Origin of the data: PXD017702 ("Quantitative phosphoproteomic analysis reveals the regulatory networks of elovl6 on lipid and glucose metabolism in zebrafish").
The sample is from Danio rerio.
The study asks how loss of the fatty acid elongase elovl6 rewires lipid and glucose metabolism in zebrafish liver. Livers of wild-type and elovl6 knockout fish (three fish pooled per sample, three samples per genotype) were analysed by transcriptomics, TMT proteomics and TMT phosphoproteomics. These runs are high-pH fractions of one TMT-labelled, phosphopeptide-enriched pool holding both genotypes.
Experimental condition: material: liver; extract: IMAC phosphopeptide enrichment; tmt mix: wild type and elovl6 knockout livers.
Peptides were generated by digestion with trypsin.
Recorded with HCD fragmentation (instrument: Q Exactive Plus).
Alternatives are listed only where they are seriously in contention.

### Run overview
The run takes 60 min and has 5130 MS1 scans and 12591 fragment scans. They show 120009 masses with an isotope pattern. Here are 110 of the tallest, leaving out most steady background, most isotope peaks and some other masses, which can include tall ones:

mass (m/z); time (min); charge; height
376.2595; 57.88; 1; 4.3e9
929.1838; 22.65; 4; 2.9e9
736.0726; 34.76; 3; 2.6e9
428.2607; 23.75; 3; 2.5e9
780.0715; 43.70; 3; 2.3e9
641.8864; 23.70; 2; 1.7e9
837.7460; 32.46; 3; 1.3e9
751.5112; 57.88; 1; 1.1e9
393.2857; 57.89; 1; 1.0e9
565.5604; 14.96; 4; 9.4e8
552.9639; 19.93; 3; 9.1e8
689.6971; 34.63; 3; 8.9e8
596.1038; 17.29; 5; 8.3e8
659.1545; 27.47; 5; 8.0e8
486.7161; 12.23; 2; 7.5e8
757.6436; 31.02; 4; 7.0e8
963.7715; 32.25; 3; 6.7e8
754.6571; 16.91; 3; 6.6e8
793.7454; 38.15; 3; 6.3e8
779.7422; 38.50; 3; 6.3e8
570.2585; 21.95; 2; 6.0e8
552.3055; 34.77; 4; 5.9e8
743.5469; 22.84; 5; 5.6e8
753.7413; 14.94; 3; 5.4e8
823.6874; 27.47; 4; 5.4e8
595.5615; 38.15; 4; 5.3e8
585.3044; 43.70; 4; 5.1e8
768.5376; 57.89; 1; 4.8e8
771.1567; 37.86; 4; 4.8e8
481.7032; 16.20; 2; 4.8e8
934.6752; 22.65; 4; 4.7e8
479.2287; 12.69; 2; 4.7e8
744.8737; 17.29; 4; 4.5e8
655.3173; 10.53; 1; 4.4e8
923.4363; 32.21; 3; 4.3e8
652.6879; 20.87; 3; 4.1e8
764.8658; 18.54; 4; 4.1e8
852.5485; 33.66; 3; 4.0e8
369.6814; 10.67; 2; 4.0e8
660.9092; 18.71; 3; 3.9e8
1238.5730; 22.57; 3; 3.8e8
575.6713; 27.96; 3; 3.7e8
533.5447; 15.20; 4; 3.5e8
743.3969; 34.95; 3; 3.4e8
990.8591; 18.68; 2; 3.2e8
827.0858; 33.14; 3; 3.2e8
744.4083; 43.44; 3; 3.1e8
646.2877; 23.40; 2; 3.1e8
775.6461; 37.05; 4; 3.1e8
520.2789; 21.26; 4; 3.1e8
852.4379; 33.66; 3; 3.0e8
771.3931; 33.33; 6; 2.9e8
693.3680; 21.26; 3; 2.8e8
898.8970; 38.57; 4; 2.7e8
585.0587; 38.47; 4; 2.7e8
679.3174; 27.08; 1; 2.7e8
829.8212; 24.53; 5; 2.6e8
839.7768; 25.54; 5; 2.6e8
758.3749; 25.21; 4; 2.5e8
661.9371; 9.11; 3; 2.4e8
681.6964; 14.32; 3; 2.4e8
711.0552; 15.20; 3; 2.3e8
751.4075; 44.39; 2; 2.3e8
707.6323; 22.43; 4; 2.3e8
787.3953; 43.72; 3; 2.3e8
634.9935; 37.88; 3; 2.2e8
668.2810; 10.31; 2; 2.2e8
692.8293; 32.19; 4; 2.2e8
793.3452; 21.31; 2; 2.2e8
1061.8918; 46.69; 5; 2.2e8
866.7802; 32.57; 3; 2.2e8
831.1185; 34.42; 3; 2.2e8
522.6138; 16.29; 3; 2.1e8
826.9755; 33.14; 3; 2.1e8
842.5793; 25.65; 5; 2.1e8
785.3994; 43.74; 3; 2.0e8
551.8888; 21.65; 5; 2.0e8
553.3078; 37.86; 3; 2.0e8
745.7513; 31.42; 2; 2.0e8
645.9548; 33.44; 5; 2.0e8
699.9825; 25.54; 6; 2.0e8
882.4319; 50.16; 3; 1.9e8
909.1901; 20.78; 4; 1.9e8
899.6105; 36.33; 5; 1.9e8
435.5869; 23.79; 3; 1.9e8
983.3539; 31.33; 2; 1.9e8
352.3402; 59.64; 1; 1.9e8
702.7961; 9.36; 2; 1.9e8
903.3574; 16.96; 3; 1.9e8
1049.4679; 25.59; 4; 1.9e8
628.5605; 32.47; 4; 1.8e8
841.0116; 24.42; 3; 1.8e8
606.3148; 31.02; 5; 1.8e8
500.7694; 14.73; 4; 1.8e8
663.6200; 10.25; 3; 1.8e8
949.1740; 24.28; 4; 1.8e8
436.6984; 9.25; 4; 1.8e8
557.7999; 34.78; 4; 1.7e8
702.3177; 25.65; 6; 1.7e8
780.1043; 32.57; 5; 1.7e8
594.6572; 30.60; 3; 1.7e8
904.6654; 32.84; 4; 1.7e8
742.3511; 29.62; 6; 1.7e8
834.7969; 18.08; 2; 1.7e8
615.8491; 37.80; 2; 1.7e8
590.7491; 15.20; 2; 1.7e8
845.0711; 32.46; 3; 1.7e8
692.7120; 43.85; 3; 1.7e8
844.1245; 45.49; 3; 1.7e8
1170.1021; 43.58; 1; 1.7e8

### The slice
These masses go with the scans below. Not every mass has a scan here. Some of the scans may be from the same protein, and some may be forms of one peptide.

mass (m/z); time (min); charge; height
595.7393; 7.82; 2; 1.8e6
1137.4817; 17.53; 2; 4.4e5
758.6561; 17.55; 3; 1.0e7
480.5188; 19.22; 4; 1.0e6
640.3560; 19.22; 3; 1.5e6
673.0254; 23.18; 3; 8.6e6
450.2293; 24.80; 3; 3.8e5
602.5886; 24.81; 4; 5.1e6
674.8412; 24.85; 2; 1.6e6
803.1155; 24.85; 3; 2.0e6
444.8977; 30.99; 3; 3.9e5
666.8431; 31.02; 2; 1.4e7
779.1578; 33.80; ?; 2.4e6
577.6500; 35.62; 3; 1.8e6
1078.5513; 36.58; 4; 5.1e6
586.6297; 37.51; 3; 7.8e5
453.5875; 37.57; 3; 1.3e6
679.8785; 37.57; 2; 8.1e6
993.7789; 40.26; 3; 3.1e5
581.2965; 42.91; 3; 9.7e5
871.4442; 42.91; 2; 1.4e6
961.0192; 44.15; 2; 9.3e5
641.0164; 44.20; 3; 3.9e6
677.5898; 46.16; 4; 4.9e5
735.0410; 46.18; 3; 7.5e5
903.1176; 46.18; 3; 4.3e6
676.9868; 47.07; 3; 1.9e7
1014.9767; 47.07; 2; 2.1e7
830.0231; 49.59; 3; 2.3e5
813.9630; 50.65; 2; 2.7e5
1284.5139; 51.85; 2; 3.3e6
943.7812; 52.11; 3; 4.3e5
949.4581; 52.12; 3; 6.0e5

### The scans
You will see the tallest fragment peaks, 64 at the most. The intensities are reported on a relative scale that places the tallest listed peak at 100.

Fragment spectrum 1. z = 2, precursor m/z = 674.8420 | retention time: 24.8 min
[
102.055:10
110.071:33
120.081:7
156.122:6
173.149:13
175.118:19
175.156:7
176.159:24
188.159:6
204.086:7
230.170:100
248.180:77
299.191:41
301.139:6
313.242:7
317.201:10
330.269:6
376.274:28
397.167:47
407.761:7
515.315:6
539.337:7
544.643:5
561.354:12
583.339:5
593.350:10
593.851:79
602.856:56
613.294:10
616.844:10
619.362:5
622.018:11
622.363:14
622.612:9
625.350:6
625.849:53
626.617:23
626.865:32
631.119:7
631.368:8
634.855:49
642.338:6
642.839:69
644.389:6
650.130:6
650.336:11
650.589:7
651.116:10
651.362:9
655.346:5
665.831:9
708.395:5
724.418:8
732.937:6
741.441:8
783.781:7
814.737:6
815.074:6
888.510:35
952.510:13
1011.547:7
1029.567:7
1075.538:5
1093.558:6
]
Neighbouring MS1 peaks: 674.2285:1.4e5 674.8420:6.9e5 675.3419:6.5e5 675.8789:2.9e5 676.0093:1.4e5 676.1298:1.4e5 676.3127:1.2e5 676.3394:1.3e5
Leading candidate: (tmt)-S(ph)PFM(ox)GQK(tmt) [99%]
Protein: RNA-binding motif protein 39b (rbm39b, Q58ER0)
Marked peaks: 376.274 [y1] | 561.354 [y3] | 708.395 [y4] | 952.510 [y6] | 397.167 [b1] | 644.389 [y4-CH4SO] | 888.510 [y6-CH4SO] | 613.294 [a3] | 625.849 [precursor-H3PO4++] | 642.839 [precursor-CH4SO++] | 665.831 [precursor-H2O++] | 120.081 [immonium F] | 230.170 [cleaved tag]

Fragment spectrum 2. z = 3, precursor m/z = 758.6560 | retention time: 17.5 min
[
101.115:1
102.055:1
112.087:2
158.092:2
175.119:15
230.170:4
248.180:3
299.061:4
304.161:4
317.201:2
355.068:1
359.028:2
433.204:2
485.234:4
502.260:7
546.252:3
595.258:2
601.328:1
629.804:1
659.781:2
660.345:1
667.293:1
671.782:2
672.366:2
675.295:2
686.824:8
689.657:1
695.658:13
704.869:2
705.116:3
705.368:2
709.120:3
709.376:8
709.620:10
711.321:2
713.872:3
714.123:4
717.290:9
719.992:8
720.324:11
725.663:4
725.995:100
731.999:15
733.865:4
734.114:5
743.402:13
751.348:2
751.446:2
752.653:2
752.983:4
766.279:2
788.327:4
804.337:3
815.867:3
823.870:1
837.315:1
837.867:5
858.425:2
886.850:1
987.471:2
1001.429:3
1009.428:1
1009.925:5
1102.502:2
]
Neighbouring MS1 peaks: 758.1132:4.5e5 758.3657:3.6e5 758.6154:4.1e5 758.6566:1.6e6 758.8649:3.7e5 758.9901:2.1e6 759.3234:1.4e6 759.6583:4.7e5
Leading candidate: (tmt)-SC(cam)S(ph)EENRDEDAAVPTER [90%]; else (tmt)-S(ph)C(cam)SEENRDEDAAVPTER [10%]
The fragments leave the site open.
Protein: Acyl-coenzyme A thioesterase 11 isoform X1 (acot11a, A0AC58GV70)
Marked peaks (first sequence): 175.119 [y1] | 304.161 [y2] | 502.260 [y4] | 601.328 [y5] | 672.366 [y6] | 743.402 [y7] | 858.425 [y8] | 987.471 [y9] | 1102.502 [y10] | 629.804 [y11++] | 686.824 [y12++] | 751.348 [y13++] | 815.867 [y14++] | 317.201 [b1] | 766.279 [b10++] | 837.315 [b12++] | 886.850 [b13++] | 158.092 [y1-NH3] | 485.234 [y4-NH3] | 546.252 [b3-H3PO4] | 675.295 [b4-H3PO4] | 804.337 [b5-H3PO4] | 595.258 [b8-H3PO4++] | 659.781 [b9-H3PO4++] | 717.290 [b10-H3PO4++] | 788.327 [b12-H3PO4++] | 837.867 [b13-H3PO4++] | 1001.429 [b16-H3PO4++] | 725.995 [precursor-H3PO4+++] | 752.653 [precursor-H2O+++] | 752.983 [precursor-NH3+++] | 102.055 [immonium E] | 112.087 [immonium R-NH3] | 230.170 [cleaved tag]

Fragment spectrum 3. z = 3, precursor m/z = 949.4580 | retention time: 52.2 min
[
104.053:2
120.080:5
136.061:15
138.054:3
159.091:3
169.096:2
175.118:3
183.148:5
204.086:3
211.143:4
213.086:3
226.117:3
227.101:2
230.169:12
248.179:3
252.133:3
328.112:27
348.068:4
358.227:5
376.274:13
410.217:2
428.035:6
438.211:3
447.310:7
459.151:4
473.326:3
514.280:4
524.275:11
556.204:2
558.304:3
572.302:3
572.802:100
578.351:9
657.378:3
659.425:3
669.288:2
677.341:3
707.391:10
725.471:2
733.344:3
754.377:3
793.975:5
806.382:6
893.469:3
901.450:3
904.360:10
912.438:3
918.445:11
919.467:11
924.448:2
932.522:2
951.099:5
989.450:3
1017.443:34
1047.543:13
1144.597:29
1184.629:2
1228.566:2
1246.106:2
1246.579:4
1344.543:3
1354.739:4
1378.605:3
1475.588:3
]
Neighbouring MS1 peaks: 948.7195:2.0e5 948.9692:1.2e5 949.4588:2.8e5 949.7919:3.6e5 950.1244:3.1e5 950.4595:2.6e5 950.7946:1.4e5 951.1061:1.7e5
Leading candidate: (tmt)-QSS(ph)YEIPDDM(ox)PLPPGWEMAK(tmt) selected as M+1 [55%]; else (tmt)-QS(ph)SYEIPDDM(ox)PLPPGWEMAK(tmt) selected as M+1 [40%]
The fragments leave the site open.
Protein: Transcriptional coactivator YAP1 (yap1, Q1L8J7)
Marked peaks (first sequence): 376.274 [y1] | 447.310 [y2] | 578.351 [y3] | 707.391 [y4] | 893.469 [y5] | 1047.543 [y7] | 524.275 [y7++] | 1144.597 [y8] | 572.802 [y8++] | 1354.739 [y10] | 358.227 [b1] | 904.360 [b5] | 1017.443 [b6] | 1344.543 [b9] | 514.280 [b3-H3PO4] | 677.341 [b4-H3PO4] | 806.382 [b5-H3PO4] | 919.467 [b6-H3PO4] | 1246.579 [b9-H3PO4] | 989.450 [a6] | 183.148 [int. IP-CO] | 211.143 [int. IP] | 213.086 [int. PD] | 252.133 [int. PPG] | 328.112 [int. PDD] | 438.211 [int. PPGW] | 104.053 [immonium M] | 159.091 [immonium W] | 230.169 [cleaved tag]

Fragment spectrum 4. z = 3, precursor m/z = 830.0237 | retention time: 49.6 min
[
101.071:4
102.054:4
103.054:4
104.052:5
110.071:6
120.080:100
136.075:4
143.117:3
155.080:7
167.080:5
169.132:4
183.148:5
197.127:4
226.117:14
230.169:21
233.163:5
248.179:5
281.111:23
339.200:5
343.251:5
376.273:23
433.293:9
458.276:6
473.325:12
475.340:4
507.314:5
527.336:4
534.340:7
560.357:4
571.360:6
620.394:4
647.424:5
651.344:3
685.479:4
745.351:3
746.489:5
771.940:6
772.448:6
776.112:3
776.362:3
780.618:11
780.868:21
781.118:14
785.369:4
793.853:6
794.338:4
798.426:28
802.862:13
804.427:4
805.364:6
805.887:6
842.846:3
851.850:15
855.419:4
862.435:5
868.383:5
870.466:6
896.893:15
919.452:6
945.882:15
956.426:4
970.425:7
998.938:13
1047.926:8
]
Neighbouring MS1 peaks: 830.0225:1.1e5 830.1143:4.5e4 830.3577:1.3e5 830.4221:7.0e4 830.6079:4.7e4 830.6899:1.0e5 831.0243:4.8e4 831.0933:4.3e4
Leading candidate: (tmt)-K(tmt)EESEES(ph)DDDMGFGLFD [75%]; else (tmt)-K(tmt)EES(ph)EESDDDMGFGLFD [15%]
The fragments leave the site open.
Protein: Large ribosomal subunit protein P2 (rplp2b, A7E2K4)
Marked peaks (first sequence): 281.111 [y2] | 794.338 [b9++] | 851.850 [b10++] | 945.882 [b12++] | 1047.926 [b14++] | 745.351 [b9-H3PO4++] | 802.862 [b10-H3PO4++] | 842.846 [b10-H2O++] | 868.383 [b11-H3PO4++] | 896.893 [b12-H3PO4++] | 970.425 [b13-H3PO4++] | 998.938 [b14-H3PO4++] | 102.054 [immonium E] | 104.052 [immonium M] | 120.080 [immonium F] | 230.169 [cleaved tag]

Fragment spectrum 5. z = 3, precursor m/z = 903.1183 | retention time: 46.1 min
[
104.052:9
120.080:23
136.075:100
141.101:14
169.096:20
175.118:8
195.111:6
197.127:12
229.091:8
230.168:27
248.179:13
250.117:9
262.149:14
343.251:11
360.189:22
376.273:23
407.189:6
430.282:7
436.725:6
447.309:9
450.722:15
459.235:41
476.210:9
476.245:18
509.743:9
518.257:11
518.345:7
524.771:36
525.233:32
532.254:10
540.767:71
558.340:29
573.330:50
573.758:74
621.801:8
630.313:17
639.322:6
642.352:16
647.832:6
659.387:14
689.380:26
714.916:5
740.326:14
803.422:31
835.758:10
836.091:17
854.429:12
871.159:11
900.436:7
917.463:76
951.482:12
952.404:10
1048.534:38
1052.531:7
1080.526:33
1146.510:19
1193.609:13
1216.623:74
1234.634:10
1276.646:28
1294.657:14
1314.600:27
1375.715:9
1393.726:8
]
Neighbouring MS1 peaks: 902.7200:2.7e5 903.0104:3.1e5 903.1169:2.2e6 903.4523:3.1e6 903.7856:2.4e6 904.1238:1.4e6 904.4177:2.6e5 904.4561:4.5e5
Leading candidate: (tmt)-ISQMNNYLTVPAPPPDS(ph)PTISR [99%]
Protein: Sodium/hydrogen exchanger 1 (slc9a1a, A0AC58HI64)
Marked peaks: 175.118 [y1] | 262.149 [y2] | 573.330 [y5] | 740.326 [y6] | 952.404 [y8] | 525.233 [y9++] | 1146.510 [y10] | 573.758 [y10++] | 1314.600 [y12] | 343.251 [b1] | 430.282 [b2] | 558.340 [b3] | 689.380 [b4] | 803.422 [b5] | 917.463 [b6] | 1080.526 [b7] | 1193.609 [b8] | 1294.657 [b9] | 1393.726 [b10] | 642.352 [y6-H3PO4] | 854.429 [y8-H3PO4] | 951.482 [y9-H3PO4] | 476.245 [y9-H3PO4++] | 1048.534 [y10-H3PO4] | 524.771 [y10-H3PO4++] | 1216.623 [y12-H3PO4] | 900.436 [b6-NH3] | 1276.646 [b9-H2O] | 1375.715 [b10-H2O] | 1052.531 [a7] | 141.101 [int. PA-CO] | 169.096 [int. PA] | 195.111 [int. PP] | 197.127 [int. VP] | 229.091 [int. NN] | 407.189 [int. PPPD] | 104.052 [immonium M] | 136.075 [immonium Y] | 230.168 [cleaved tag]

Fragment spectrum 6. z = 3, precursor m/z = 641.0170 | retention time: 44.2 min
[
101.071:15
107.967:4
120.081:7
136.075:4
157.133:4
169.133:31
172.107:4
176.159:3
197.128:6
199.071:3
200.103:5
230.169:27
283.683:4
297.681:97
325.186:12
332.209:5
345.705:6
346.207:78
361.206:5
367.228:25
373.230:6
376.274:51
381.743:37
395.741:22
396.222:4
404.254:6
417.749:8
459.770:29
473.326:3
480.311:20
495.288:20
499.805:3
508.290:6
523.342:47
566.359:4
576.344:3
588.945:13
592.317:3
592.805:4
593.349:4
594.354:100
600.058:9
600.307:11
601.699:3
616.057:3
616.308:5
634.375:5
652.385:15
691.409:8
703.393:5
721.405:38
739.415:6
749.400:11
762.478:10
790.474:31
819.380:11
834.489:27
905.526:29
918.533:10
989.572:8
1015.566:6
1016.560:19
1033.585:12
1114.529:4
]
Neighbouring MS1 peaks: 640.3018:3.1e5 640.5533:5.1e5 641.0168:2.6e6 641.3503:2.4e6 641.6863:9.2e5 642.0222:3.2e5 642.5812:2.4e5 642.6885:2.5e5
Leading candidate: (tmt)-HINPVQALS(ph)EFK(tmt) [99%]
Protein: Catenin alpha-1 (ctnna1, Q9PVF8)
Marked peaks: 376.274 [y1] | 523.342 [y2] | 652.385 [y3] | 819.380 [y4] | 367.228 [b1] | 480.311 [b2] | 594.354 [b3] | 297.681 [b3++] | 691.409 [b4] | 346.207 [b4++] | 790.474 [b5] | 395.741 [b5++] | 918.533 [b6] | 459.770 [b6++] | 989.572 [b7] | 495.288 [b7++] | 634.375 [y3-H2O] | 721.405 [y4-H3PO4] | 361.206 [y4-H3PO4++] | 834.489 [y5-H3PO4] | 417.749 [y5-H3PO4++] | 905.526 [y6-H3PO4] | 1033.585 [y7-H3PO4] | 1114.529 [y7-NH3] | 576.344 [b3-H2O] | 566.359 [a3] | 762.478 [a5] | 169.133 [int. PV-CO] | 172.107 [int. QA-CO] | 197.128 [int. PV] | 200.103 [int. QA] | 325.186 [int. INP] | 396.222 [int. PVQA] | 101.071 [immonium Q] | 120.081 [immonium F] | 230.169 [cleaved tag]

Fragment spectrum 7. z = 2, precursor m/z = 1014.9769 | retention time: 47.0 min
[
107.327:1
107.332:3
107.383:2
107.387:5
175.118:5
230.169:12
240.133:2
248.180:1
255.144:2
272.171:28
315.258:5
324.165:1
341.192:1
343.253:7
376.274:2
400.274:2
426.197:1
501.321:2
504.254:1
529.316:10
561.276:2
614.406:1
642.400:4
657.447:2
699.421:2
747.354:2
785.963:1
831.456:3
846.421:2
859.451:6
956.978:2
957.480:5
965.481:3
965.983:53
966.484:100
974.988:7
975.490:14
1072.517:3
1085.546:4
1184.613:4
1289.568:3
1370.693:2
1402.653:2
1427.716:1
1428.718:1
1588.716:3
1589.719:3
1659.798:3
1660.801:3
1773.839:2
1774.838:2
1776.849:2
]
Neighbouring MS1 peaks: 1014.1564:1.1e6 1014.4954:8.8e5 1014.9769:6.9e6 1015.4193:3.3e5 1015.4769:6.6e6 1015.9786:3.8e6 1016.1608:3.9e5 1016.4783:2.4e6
Leading candidate: (tmt)-IGEIGC(cam)PEVWGYS(ph)PR [99%]
Protein: FLJ22626-like (nkap, Q6DRM1)
Marked peaks: 175.118 [y1] | 272.171 [y2] | 343.253 [b1] | 400.274 [b2] | 529.316 [b3] | 642.400 [b4] | 699.421 [b5] | 859.451 [b6] | 1085.546 [b8] | 1184.613 [b9] | 1370.693 [b10] | 1427.716 [b11] | 255.144 [y2-NH3] | 341.192 [y3-H3PO4] | 504.254 [y4-H3PO4] | 561.276 [y5-H3PO4] | 747.354 [y6-H3PO4] | 846.421 [y7-H3PO4] | 1072.517 [y9-H3PO4] | 1289.568 [y11-H3PO4] | 1402.653 [y12-H3PO4] | 1588.716 [y14-H3PO4] | 1659.798 [b13-H3PO4] | 315.258 [a1] | 501.321 [a3] | 614.406 [a4] | 831.456 [a6] | 965.983 [precursor-H3PO4++] | 230.169 [cleaved tag] | 966.484 [precursor-H3PO4++ iso1] | 1428.718 [b11 iso1] | 1589.719 [y14-H3PO4 iso1] | 1660.801 [b13-H3PO4 iso1]

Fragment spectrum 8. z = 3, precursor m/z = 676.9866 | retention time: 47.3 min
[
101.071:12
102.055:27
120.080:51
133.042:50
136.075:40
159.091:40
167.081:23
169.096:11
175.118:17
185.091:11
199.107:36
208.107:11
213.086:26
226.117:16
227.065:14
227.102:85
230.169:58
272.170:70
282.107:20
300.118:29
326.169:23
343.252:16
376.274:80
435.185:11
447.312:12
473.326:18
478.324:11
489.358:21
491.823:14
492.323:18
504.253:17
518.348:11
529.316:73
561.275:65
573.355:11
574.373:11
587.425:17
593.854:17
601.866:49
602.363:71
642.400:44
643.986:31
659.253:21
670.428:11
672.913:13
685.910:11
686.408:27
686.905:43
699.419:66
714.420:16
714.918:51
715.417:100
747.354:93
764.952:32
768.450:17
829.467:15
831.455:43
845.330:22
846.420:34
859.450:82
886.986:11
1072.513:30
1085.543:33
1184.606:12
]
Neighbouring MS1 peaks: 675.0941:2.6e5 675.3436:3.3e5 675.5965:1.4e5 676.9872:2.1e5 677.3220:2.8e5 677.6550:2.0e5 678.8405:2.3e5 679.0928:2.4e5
Same neutral mass as scan 7, at another charge and at about the same time. Shared peaks include scan 7's b3, b4, b5, b6, b8, b9, y1 and y2.
Leading candidate: (tmt)-IGEIGC(cam)PEVWGYS(ph)PR [99%]
Protein: FLJ22626-like (nkap, Q6DRM1)
Marked peaks: 175.118 [y1] | 272.170 [y2] | 659.253 [y5] | 845.330 [y6] | 343.252 [b1] | 529.316 [b3] | 642.400 [b4] | 699.419 [b5] | 859.450 [b6] | 1085.543 [b8] | 1184.606 [b9] | 504.253 [y4-H3PO4] | 561.275 [y5-H3PO4] | 747.354 [y6-H3PO4] | 846.420 [y7-H3PO4] | 1072.513 [y9-H3PO4] | 831.455 [a6] | 326.169 [int. PEV] | 102.055 [immonium E] | 133.042 [immonium C(cam)] | 136.075 [immonium Y] | 159.091 [immonium W] | 230.169 [cleaved tag]

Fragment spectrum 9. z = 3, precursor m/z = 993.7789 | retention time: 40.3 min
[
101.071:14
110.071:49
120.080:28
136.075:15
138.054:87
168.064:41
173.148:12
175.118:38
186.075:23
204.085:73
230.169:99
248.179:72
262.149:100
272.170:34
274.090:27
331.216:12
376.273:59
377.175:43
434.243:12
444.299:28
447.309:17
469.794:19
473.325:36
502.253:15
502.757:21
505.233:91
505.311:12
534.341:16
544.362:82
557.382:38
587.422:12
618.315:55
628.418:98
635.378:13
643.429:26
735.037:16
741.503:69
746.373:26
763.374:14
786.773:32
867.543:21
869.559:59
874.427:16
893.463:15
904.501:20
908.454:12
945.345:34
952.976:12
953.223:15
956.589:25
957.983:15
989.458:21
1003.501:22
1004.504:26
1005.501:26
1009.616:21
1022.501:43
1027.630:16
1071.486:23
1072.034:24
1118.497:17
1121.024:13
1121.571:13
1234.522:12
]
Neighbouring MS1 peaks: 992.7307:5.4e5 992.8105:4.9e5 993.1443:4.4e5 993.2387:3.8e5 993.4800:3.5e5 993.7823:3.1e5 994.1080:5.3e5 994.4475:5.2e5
Leading candidate: (tmt)-TLLAIQSAM(ox)M(ox)ES(ph)EDEDQQIQDSR [65%]; else (tmt)-TLLAIQS(ph)AM(ox)M(ox)ESEDEDQQIQDSR [35%]
The fragments leave the site open.
Protein: DNA excision repair protein ERCC-5 (ercc5, A0AC58JFY0)
Marked peaks (first sequence): 175.118 [y1] | 262.149 [y2] | 377.175 [y3] | 505.233 [y4] | 618.315 [y5] | 746.373 [y6] | 874.427 [y7] | 989.458 [y8] | 1118.497 [y9] | 331.216 [b1] | 444.299 [b2] | 557.382 [b3] | 628.418 [b4] | 741.503 [b5] | 869.559 [b6] | 956.589 [b7] | 1027.630 [b8] | 1009.616 [b8-H2O] | 101.071 [immonium Q] | 230.169 [cleaved tag]

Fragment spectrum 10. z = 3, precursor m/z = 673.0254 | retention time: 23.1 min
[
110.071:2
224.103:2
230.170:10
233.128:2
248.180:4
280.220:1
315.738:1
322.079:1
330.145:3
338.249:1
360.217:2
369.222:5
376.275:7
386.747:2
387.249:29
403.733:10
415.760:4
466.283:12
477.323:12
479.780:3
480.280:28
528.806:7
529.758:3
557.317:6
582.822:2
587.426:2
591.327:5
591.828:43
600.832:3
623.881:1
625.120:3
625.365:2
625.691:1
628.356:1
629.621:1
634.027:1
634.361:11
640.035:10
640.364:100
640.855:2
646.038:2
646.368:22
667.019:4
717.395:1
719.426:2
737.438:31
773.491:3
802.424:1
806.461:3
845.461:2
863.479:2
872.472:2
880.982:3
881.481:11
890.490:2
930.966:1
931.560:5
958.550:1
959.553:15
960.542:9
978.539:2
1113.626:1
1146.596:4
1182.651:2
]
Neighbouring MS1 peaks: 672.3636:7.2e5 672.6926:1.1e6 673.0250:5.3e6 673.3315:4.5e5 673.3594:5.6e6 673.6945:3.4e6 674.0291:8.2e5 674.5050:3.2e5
Leading candidate: (tmt)-K(tmt)ADGEPGS(ph)PYTK(tmt) [99%]
Protein: KN motif and ankyrin repeat domain-containing protein 2 (kank2, X1WE18)
Marked peaks: 376.275 [y1] | 477.323 [y2] | 737.438 [y4] | 369.222 [y4++] | 529.758 [y7++] | 587.426 [b1] | 773.491 [b3] | 387.249 [b3++] | 415.760 [b4++] | 959.553 [b5] | 480.280 [b5++] | 528.806 [b6++] | 1113.626 [b7] | 557.317 [b7++] | 719.426 [y4-H2O] | 360.217 [y4-H2O++] | 806.461 [y5-H3PO4] | 403.733 [y5-H3PO4++] | 863.479 [y6-H3PO4] | 1146.596 [y9-H3PO4] | 1182.651 [b8-H3PO4] | 591.828 [b8-H3PO4++] | 931.560 [a5] | 640.364 [precursor-H3PO4+++] | 667.019 [precursor-H2O+++] | 322.079 [int. PGS(ph)] | 230.170 [cleaved tag]

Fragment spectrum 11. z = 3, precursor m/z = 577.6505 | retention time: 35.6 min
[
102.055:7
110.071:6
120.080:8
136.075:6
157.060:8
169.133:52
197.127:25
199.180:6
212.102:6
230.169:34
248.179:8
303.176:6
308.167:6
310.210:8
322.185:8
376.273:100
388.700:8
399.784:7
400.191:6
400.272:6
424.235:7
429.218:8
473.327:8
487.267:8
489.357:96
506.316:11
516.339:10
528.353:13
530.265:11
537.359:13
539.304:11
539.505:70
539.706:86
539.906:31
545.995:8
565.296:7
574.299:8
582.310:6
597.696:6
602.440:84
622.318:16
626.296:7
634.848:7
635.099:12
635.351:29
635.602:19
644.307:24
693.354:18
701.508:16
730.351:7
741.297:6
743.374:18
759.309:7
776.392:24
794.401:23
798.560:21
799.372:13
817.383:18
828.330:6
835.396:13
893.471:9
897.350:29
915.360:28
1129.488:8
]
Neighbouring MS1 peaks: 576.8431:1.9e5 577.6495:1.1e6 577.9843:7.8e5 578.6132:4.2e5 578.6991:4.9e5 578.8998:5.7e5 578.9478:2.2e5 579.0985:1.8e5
Leading candidate: (tmt)-TS(ph)SSSSSPVLLK(tmt) [40%]; else (tmt)-TSS(ph)SSSSPVLLK(tmt) [35%]; else (tmt)-T(ph)SSSSSSPVLLK(tmt) [10%]; else (tmt)-TSSS(ph)SSSPVLLK(tmt) [5%]
The fragments leave the site open.
Protein: BRCA2-interacting transcriptional repressor EMSY (emsy, Q7ZUV7)
Marked peaks (first sequence): 376.273 [y1] | 489.357 [y2] | 602.440 [y3] | 701.508 [y4] | 798.560 [y5] | 399.784 [y5++] | 759.309 [b5] | 1129.488 [b9] | 487.267 [b3-H3PO4] | 574.299 [b4-H3PO4] | 741.297 [b5-H2O] | 828.330 [b6-H2O] | 835.396 [b7-H3PO4] | 915.360 [b7-H2O] | 310.210 [int. PVL] | 230.169 [cleaved tag]

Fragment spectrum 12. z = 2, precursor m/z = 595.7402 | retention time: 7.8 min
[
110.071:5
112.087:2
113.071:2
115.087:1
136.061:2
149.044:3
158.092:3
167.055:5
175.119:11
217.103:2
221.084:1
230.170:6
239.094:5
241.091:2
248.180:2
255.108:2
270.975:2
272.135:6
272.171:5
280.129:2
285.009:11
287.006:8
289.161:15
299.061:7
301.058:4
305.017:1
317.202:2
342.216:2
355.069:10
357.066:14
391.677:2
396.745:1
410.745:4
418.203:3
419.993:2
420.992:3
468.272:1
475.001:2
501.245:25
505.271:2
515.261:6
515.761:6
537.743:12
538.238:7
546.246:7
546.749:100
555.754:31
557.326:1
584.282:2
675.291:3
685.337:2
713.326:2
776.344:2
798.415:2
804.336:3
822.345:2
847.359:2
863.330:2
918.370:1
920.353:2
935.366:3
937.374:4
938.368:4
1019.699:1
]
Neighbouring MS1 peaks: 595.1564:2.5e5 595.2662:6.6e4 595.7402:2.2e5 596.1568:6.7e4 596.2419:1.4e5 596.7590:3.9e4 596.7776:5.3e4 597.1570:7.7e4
Leading candidate: (tmt)-SC(cam)S(ph)EENR [75%]
Protein: Acyl-coenzyme A thioesterase 11 isoform X1 (acot11a, A0AC58GV70), if the peptide is right
Marked peaks: 175.119 [y1] | 289.161 [y2] | 418.203 [y3] | 317.202 [b1] | 158.092 [y1-NH3] | 272.135 [y2-NH3] | 546.246 [b3-H3PO4] | 675.291 [b4-H3PO4] | 804.336 [b5-H3PO4] | 918.370 [b6-H3PO4] | 546.749 [precursor-H3PO4++] | 112.087 [immonium R-NH3] | 230.170 [cleaved tag]

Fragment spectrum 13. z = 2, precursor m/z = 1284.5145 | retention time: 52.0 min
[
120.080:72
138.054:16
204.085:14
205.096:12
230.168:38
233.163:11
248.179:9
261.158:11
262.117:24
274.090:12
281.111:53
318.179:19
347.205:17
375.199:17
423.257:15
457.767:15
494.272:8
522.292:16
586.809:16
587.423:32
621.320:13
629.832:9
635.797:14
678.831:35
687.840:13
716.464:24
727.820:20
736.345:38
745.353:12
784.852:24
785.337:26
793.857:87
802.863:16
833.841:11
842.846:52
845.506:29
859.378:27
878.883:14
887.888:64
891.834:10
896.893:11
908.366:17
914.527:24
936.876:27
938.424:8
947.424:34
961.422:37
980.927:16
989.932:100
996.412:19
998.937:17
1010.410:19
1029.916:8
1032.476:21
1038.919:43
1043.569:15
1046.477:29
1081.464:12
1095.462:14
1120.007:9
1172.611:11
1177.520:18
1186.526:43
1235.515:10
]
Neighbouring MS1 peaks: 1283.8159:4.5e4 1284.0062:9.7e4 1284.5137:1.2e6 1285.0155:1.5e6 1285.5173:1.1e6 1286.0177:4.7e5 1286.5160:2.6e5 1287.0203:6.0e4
Leading candidate: (tmt)-K(tmt)EES(ph)EES(ph)DDDMGFGLFD [99%]
Protein: Large ribosomal subunit protein P2 (rplp2b, A7E2K4)
Marked peaks: 281.111 [y2] | 587.423 [b1] | 716.464 [b2] | 845.506 [b3] | 891.834 [b10++] | 914.527 [b4-H3PO4] | 1043.569 [b5-H3PO4] | 1172.611 [b6-H3PO4] | 727.820 [b8-H3PO4++] | 785.337 [b9-H3PO4++] | 842.846 [b10-H3PO4++] | 908.366 [b11-H3PO4++] | 936.876 [b12-H3PO4++] | 1010.410 [b13-H3PO4++] | 1038.919 [b14-H3PO4++] | 1095.462 [b15-H3PO4++] | 1235.515 [precursor-H3PO4++] | 262.117 [int. GFG] | 318.179 [int. FGL] | 375.199 [int. GFGL] | 120.080 [immonium F] | 230.168 [cleaved tag]

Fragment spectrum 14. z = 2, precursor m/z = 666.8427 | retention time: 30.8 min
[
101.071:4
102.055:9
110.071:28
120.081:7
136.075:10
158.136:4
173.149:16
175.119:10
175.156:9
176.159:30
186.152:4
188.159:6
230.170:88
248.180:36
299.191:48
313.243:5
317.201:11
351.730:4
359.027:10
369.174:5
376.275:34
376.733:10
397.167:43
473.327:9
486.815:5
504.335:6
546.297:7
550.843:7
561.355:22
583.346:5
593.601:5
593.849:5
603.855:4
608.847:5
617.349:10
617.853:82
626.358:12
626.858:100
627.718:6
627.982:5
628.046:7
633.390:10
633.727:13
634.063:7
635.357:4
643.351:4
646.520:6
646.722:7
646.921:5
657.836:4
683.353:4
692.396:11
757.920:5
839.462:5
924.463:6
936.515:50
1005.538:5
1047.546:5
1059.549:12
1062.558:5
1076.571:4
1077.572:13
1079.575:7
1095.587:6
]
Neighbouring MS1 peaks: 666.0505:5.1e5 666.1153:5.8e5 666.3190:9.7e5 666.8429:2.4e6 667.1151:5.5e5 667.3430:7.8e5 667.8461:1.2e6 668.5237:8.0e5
Against scan 1, the neutral mass is about 16.00 Da lighter. The peaks in common include scan 1's b1, y1 and y3. Shifted by that mass: that scan's y4 to 692.396, y6 to 936.515.
Leading candidate: (tmt)-S(ph)PFMGQK(tmt) [99%]
Protein: RNA-binding motif protein 39b (rbm39b, Q58ER0)
Marked peaks: 376.275 [y1] | 504.335 [y2] | 561.355 [y3] | 692.396 [y4] | 839.462 [y5] | 936.515 [y6] | 397.167 [b1] | 369.174 [a1] | 617.853 [precursor-H3PO4++] | 657.836 [precursor-H2O++] | 101.071 [immonium Q] | 120.081 [immonium F] | 230.170 [cleaved tag]

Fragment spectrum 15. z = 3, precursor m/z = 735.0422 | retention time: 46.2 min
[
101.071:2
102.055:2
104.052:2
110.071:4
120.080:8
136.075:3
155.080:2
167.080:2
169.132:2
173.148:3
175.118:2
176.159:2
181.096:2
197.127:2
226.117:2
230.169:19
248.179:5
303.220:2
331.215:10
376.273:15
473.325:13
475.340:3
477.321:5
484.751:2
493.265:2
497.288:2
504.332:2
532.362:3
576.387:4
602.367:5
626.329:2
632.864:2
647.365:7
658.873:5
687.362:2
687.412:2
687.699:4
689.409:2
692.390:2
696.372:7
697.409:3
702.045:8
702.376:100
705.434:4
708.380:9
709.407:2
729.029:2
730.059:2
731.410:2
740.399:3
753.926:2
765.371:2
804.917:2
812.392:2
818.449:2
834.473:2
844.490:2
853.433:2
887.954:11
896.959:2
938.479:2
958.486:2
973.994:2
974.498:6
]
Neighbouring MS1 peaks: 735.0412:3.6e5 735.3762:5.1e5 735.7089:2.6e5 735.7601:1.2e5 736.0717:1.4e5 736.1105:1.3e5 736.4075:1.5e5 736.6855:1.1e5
Leading candidate: no peptide assigned

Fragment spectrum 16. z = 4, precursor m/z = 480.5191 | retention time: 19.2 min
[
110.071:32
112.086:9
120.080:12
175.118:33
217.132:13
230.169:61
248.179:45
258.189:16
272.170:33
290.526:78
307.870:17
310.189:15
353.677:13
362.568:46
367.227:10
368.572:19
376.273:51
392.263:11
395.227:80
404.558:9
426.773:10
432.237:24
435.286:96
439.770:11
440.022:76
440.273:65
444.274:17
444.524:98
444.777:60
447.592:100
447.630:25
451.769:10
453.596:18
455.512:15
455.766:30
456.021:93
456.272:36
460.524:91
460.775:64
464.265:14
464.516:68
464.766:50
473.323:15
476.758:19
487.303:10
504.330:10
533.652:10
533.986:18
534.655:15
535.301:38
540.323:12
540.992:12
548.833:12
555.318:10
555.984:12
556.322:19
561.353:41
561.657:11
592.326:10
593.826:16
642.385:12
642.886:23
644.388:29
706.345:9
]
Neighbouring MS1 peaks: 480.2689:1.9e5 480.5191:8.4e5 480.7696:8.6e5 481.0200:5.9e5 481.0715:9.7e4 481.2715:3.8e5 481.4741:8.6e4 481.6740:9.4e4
Relative to scan 14, the neutral mass is about 586.38 Da heavier. The peaks in common include scan 14's y1, y2 and y3.
Leading candidate: (tmt)-GRK(tmt)S(ph)PFM(ox)GQK(tmt) [99%]
Protein: RNA-binding motif protein 39b (rbm39b, Q58ER0)
Marked peaks: 376.273 [y1] | 504.330 [y2] | 561.353 [y3] | 476.758 [y6++] | 404.558 [b6+++] | 487.303 [y2-NH3] | 644.388 [y4-CH4SO] | 392.263 [b3-NH3++] | 435.286 [b4-H3PO4++] | 456.021 [precursor-H3PO4++++] | 464.516 [precursor-CH4SO++++] | 112.086 [immonium R-NH3] | 120.080 [immonium F] | 230.169 [cleaved tag] | 456.272 [precursor-H3PO4++++ iso1] | 464.766 [precursor-CH4SO++++ iso1]

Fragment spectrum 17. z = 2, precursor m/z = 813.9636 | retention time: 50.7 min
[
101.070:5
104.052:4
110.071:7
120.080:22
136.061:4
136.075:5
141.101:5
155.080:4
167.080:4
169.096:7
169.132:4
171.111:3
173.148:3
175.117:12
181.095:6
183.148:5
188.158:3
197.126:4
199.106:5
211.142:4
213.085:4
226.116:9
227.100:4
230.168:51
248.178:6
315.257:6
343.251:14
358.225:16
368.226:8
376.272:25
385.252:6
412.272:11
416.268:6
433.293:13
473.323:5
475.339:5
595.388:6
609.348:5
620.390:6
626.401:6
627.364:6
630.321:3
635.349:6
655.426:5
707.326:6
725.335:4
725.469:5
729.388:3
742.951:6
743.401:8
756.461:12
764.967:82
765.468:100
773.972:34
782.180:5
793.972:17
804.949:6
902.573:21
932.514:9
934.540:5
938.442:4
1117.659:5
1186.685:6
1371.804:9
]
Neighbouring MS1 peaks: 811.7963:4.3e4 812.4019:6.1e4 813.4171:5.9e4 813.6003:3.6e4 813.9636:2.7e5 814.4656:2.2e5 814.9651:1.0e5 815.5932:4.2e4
Leading candidate: (tmt)-LS(ph)NTPPLPLPLR [98%]
Protein: Neurabin-2 (ppp1r9bb, A0ACD6B7D6)
Marked peaks: 175.117 [y1] | 385.252 [y3] | 595.388 [y5] | 902.573 [y8] | 1117.659 [y10] | 343.251 [b1] | 725.335 [b4] | 368.226 [y3-NH3] | 1186.685 [y11-H3PO4] | 412.272 [b2-H3PO4] | 627.364 [b4-H3PO4] | 707.326 [b4-H2O] | 934.540 [b7-H3PO4] | 315.257 [a1] | 764.967 [precursor-H3PO4++] | 804.949 [precursor-H2O++] | 230.168 [cleaved tag] | 765.468 [precursor-H3PO4++ iso1]

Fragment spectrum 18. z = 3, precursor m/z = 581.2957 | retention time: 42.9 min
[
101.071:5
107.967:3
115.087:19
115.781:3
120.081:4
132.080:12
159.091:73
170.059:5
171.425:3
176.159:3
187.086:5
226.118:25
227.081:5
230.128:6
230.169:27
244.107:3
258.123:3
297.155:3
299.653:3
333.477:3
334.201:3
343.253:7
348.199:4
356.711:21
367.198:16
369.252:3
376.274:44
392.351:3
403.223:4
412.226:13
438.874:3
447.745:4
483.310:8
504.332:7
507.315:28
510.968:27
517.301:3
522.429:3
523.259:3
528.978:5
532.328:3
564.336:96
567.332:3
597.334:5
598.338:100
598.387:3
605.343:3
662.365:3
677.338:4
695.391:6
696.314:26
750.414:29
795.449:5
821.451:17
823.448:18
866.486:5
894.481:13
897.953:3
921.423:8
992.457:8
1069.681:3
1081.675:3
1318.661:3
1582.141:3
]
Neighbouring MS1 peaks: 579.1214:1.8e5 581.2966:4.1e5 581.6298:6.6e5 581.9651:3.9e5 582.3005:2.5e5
Leading candidate: (tmt)-LAS(ph)DPQAWGMK(tmt) [99%]
Protein: Sodium/hydrogen exchanger 1 (slc9a1a, A0AC58HI64)
Marked peaks: 376.274 [y1] | 507.315 [y2] | 564.336 [y3] | 750.414 [y4] | 821.451 [y5] | 343.253 [b1] | 696.314 [b4] | 921.423 [b6] | 992.457 [b7] | 367.198 [y4-NH3++] | 483.310 [b3-H3PO4] | 598.338 [b4-H3PO4] | 695.391 [b5-H3PO4] | 823.448 [b6-H3PO4] | 894.481 [b7-H3PO4] | 226.118 [int. PQ] | 230.128 [int. AW-CO] | 244.107 [int. WG] | 258.123 [int. AW] | 297.155 [int. PQA] | 101.071 [immonium Q] | 159.091 [immonium W] | 230.169 [cleaved tag]

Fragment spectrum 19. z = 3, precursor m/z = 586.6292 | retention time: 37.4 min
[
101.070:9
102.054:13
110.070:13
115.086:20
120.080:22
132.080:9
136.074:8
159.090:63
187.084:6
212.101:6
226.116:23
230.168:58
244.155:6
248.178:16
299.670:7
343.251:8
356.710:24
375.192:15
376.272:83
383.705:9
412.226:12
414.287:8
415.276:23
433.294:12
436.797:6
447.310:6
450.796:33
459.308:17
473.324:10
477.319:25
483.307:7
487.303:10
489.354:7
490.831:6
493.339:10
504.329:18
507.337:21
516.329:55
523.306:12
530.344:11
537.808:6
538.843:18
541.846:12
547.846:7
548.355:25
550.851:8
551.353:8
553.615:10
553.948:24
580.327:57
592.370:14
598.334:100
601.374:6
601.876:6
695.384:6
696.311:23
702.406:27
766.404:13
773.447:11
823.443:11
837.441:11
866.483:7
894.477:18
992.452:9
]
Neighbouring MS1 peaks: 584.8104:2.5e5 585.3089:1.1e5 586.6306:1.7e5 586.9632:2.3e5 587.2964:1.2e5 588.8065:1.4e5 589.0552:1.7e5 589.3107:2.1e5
Against scan 18, this peptide measures about 16.00 Da heavier. The peaks in common include that scan's b1, b4, b7 and y1. Moved by the same mass: that scan's y2 to 523.306, y3 to 580.327, y4 to 766.404, y5 to 837.441.
Leading candidate: (tmt)-LAS(ph)DPQAWGM(ox)K(tmt) [99%]
Protein: Sodium/hydrogen exchanger 1 (slc9a1a, A0AC58HI64)
Marked peaks: 376.272 [y1] | 523.306 [y2] | 580.327 [y3] | 766.404 [y4] | 383.705 [y4++] | 837.441 [y5] | 343.251 [b1] | 414.287 [b2] | 696.311 [b4] | 992.452 [b7] | 459.308 [y2-CH4SO] | 516.329 [y3-CH4SO] | 702.406 [y4-CH4SO] | 375.192 [y4-NH3++] | 773.447 [y5-CH4SO] | 483.307 [b3-H3PO4] | 598.334 [b4-H3PO4] | 695.384 [b5-H3PO4] | 823.443 [b6-H3PO4] | 894.477 [b7-H3PO4] | 101.070 [immonium Q] | 159.090 [immonium W] | 230.168 [cleaved tag]

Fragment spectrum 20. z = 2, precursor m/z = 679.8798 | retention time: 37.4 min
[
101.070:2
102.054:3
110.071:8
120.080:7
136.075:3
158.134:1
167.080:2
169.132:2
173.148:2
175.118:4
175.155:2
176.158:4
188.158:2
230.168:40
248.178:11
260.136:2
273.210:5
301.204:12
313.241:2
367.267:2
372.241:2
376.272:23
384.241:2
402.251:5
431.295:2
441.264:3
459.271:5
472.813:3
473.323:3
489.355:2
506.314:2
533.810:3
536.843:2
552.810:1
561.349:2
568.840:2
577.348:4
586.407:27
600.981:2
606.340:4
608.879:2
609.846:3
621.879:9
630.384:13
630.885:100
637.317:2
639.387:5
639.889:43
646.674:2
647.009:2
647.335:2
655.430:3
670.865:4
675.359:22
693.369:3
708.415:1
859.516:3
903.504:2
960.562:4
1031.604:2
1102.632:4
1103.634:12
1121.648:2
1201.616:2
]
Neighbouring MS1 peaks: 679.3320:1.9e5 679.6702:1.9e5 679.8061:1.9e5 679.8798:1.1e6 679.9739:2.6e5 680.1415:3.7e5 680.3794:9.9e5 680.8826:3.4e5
Leading candidate: (tmt)-ATGFS(ph)PLK(tmt) [99%]
Protein: NK-tumor recognition protein isoform X1 (nktr, A0ACD6B5K5)
Marked peaks: 376.272 [y1] | 489.355 [y2] | 586.407 [y3] | 301.204 [b1] | 402.251 [b2] | 459.271 [b3] | 606.340 [b4] | 655.430 [y4-H3PO4] | 859.516 [y6-H3PO4] | 960.562 [y7-H3PO4] | 384.241 [b2-H2O] | 441.264 [b3-H2O] | 675.359 [b5-H3PO4] | 273.210 [a1] | 630.885 [precursor-H3PO4++] | 670.865 [precursor-H2O++] | 120.080 [immonium F] | 230.168 [cleaved tag]

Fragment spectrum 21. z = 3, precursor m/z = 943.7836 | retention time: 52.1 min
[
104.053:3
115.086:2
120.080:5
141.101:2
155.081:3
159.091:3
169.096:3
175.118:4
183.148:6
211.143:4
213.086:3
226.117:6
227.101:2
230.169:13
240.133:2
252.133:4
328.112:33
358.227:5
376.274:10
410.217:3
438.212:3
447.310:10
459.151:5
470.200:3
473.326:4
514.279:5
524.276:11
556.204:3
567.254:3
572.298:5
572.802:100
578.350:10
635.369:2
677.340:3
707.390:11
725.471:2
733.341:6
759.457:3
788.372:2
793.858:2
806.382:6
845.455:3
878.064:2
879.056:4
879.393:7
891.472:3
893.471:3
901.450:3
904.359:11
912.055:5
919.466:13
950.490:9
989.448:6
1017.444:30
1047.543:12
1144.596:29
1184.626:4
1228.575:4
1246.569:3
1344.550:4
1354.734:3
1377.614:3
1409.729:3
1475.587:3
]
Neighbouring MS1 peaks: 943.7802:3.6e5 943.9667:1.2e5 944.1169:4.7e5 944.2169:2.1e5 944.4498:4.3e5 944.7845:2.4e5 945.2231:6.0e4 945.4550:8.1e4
Leading candidate: (tmt)-QSS(ph)YEIPDDMPLPPGWEMAK(tmt) [55%]; else (tmt)-QS(ph)SYEIPDDMPLPPGWEMAK(tmt) [40%]
The fragments leave the site open.
Protein: Transcriptional coactivator YAP1 (yap1, Q1L8J7)
Marked peaks (first sequence): 376.274 [y1] | 447.310 [y2] | 578.350 [y3] | 707.390 [y4] | 893.471 [y5] | 950.490 [y6] | 1047.543 [y7] | 524.276 [y7++] | 1144.596 [y8] | 572.802 [y8++] | 1354.734 [y10] | 358.227 [b1] | 904.359 [b5] | 1017.444 [b6] | 1344.550 [b9] | 1475.587 [b10] | 514.279 [b3-H3PO4] | 677.340 [b4-H3PO4] | 806.382 [b5-H3PO4] | 919.466 [b6-H3PO4] | 1246.569 [b9-H3PO4] | 1377.614 [b10-H3PO4] | 989.448 [a6] | 155.081 [int. PG] | 183.148 [int. IP-CO] | 211.143 [int. IP] | 213.086 [int. PD] | 252.133 [int. PPG] | 328.112 [int. PDD] | 438.212 [int. PPGW] | 459.151 [int. PDDM] | 470.200 [int. PGWE] | 556.204 [int. PDDMP] | 567.254 [int. PPGWE] | 104.053 [immonium M] | 159.091 [immonium W] | 230.169 [cleaved tag]

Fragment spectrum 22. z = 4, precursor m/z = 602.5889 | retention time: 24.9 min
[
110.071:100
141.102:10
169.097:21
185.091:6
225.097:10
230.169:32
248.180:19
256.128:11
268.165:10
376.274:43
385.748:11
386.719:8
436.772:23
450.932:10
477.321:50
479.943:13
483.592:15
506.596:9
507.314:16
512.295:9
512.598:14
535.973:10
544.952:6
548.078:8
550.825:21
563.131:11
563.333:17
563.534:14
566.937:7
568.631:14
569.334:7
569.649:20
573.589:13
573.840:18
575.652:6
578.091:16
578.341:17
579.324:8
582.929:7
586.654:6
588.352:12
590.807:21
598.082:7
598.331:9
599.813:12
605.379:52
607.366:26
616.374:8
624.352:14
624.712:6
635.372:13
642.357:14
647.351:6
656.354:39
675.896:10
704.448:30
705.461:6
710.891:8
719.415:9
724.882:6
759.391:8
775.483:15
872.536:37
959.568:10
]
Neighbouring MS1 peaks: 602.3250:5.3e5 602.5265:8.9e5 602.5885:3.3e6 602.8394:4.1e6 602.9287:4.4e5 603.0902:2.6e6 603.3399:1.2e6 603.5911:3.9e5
Leading candidate: (tmt)-K(tmt)NS(ph)ATSAIHSPAVQTK(tmt) [90%]; else (tmt)-K(tmt)NSATS(ph)AIHSPAVQTK(tmt) [5%]
The fragments leave the site open.
Protein: Exocyst complex component 7 (exoc7, E7FC72)
Marked peaks (first sequence): 376.274 [y1] | 477.321 [y2] | 605.379 [y3] | 704.448 [y4] | 775.483 [y5] | 872.536 [y6] | 436.772 [y6++] | 959.568 [y7] | 599.813 [b7++] | 656.354 [b8++] | 724.882 [b9++] | 483.592 [b9+++] | 512.598 [b10+++] | 544.952 [b11+++] | 568.631 [b12+++] | 588.352 [y3-NH3] | 385.748 [b3-H3PO4++] | 550.825 [b7-H3PO4++] | 590.807 [b7-H2O++] | 607.366 [b8-H3PO4++] | 647.351 [b8-H2O++] | 675.896 [b9-H3PO4++] | 719.415 [b10-H3PO4++] | 759.391 [b10-H2O++] | 578.091 [precursor-H3PO4++++] | 598.082 [precursor-H2O++++] | 598.331 [precursor-NH3++++] | 141.102 [int. PA-CO] | 169.097 [int. PA] | 185.091 [int. SP] | 225.097 [int. HS] | 256.128 [int. SPA] | 268.165 [int. PAV] | 110.071 [immonium H] | 230.169 [cleaved tag] | 578.341 [precursor-H3PO4++++ iso1]

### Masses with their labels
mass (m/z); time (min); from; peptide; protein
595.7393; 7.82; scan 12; (tmt)-SC(cam)S(ph)EENR (uncertain); acot11a, if the peptide is right
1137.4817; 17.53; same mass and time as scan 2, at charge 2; (tmt)-SC(cam)S(ph)EENRDEDAAVPTER (site uncertain); acot11a
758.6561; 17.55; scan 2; (tmt)-SC(cam)S(ph)EENRDEDAAVPTER (site uncertain); acot11a
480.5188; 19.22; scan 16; (tmt)-GRK(tmt)S(ph)PFM(ox)GQK(tmt); rbm39b
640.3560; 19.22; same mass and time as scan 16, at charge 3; (tmt)-GRK(tmt)S(ph)PFM(ox)GQK(tmt); rbm39b
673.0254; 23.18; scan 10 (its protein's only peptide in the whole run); (tmt)-K(tmt)ADGEPGS(ph)PYTK(tmt); kank2 (rests on one peptide)
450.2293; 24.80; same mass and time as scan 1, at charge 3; (tmt)-S(ph)PFM(ox)GQK(tmt); rbm39b
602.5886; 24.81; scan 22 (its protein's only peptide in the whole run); (tmt)-K(tmt)NS(ph)ATSAIHSPAVQTK(tmt) (site uncertain); exoc7 (rests on one peptide)
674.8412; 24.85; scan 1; (tmt)-S(ph)PFM(ox)GQK(tmt); rbm39b
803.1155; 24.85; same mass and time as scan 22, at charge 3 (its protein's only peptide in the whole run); (tmt)-K(tmt)NS(ph)ATSAIHSPAVQTK(tmt) (site uncertain); exoc7 (rests on one peptide)
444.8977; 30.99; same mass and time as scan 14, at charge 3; (tmt)-S(ph)PFMGQK(tmt); rbm39b
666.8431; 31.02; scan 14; (tmt)-S(ph)PFMGQK(tmt); rbm39b
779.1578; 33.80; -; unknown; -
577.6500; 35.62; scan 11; (tmt)-TS(ph)SSSSSPVLLK(tmt) (site uncertain); emsy
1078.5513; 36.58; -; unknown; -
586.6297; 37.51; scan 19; (tmt)-LAS(ph)DPQAWGM(ox)K(tmt); slc9a1a
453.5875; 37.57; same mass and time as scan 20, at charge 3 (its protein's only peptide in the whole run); (tmt)-ATGFS(ph)PLK(tmt); nktr (rests on one peptide)
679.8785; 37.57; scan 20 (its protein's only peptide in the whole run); (tmt)-ATGFS(ph)PLK(tmt); nktr (rests on one peptide)
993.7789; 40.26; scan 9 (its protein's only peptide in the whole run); (tmt)-TLLAIQSAM(ox)M(ox)ES(ph)EDEDQQIQDSR (site uncertain); ercc5 (rests on one peptide)
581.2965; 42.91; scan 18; (tmt)-LAS(ph)DPQAWGMK(tmt); slc9a1a
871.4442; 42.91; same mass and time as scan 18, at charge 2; (tmt)-LAS(ph)DPQAWGMK(tmt); slc9a1a
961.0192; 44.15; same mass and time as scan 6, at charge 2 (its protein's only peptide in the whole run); (tmt)-HINPVQALS(ph)EFK(tmt); ctnna1 (rests on one peptide)
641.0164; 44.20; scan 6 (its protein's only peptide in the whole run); (tmt)-HINPVQALS(ph)EFK(tmt); ctnna1 (rests on one peptide)
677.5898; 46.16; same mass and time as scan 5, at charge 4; (tmt)-ISQMNNYLTVPAPPPDS(ph)PTISR; slc9a1a
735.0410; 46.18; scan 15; unknown; -
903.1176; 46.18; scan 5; (tmt)-ISQMNNYLTVPAPPPDS(ph)PTISR; slc9a1a
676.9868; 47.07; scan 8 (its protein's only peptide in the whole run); (tmt)-IGEIGC(cam)PEVWGYS(ph)PR; nkap (rests on one peptide)
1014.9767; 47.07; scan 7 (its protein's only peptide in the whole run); (tmt)-IGEIGC(cam)PEVWGYS(ph)PR; nkap (rests on one peptide)
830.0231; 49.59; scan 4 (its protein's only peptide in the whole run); (tmt)-K(tmt)EESEES(ph)DDDMGFGLFD (site uncertain); rplp2b (rests on one peptide)
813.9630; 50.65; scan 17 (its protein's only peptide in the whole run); (tmt)-LS(ph)NTPPLPLPLR; ppp1r9bb (rests on one peptide)
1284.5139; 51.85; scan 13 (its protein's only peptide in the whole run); (tmt)-K(tmt)EES(ph)EES(ph)DDDMGFGLFD; rplp2b (rests on one peptide)
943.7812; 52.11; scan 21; (tmt)-QSS(ph)YEIPDDMPLPPGWEMAK(tmt) (site uncertain); yap1
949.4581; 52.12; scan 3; (tmt)-QSS(ph)YEIPDDM(ox)PLPPGWEMAK(tmt) selected as M+1 (site uncertain); yap1

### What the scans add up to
- Scans 1, 14 and 16: 2 peptides of RNA-binding motif protein 39b (rbm39b, Q58ER0). These scans cover residues 94-103 of its 539 residues.
- Scans 5, 18 and 19: 2 peptides of Sodium/hydrogen exchanger 1 (slc9a1a, A0AC58HI64). These scans cover residues 643-664 and 667-677 of its 766 residues.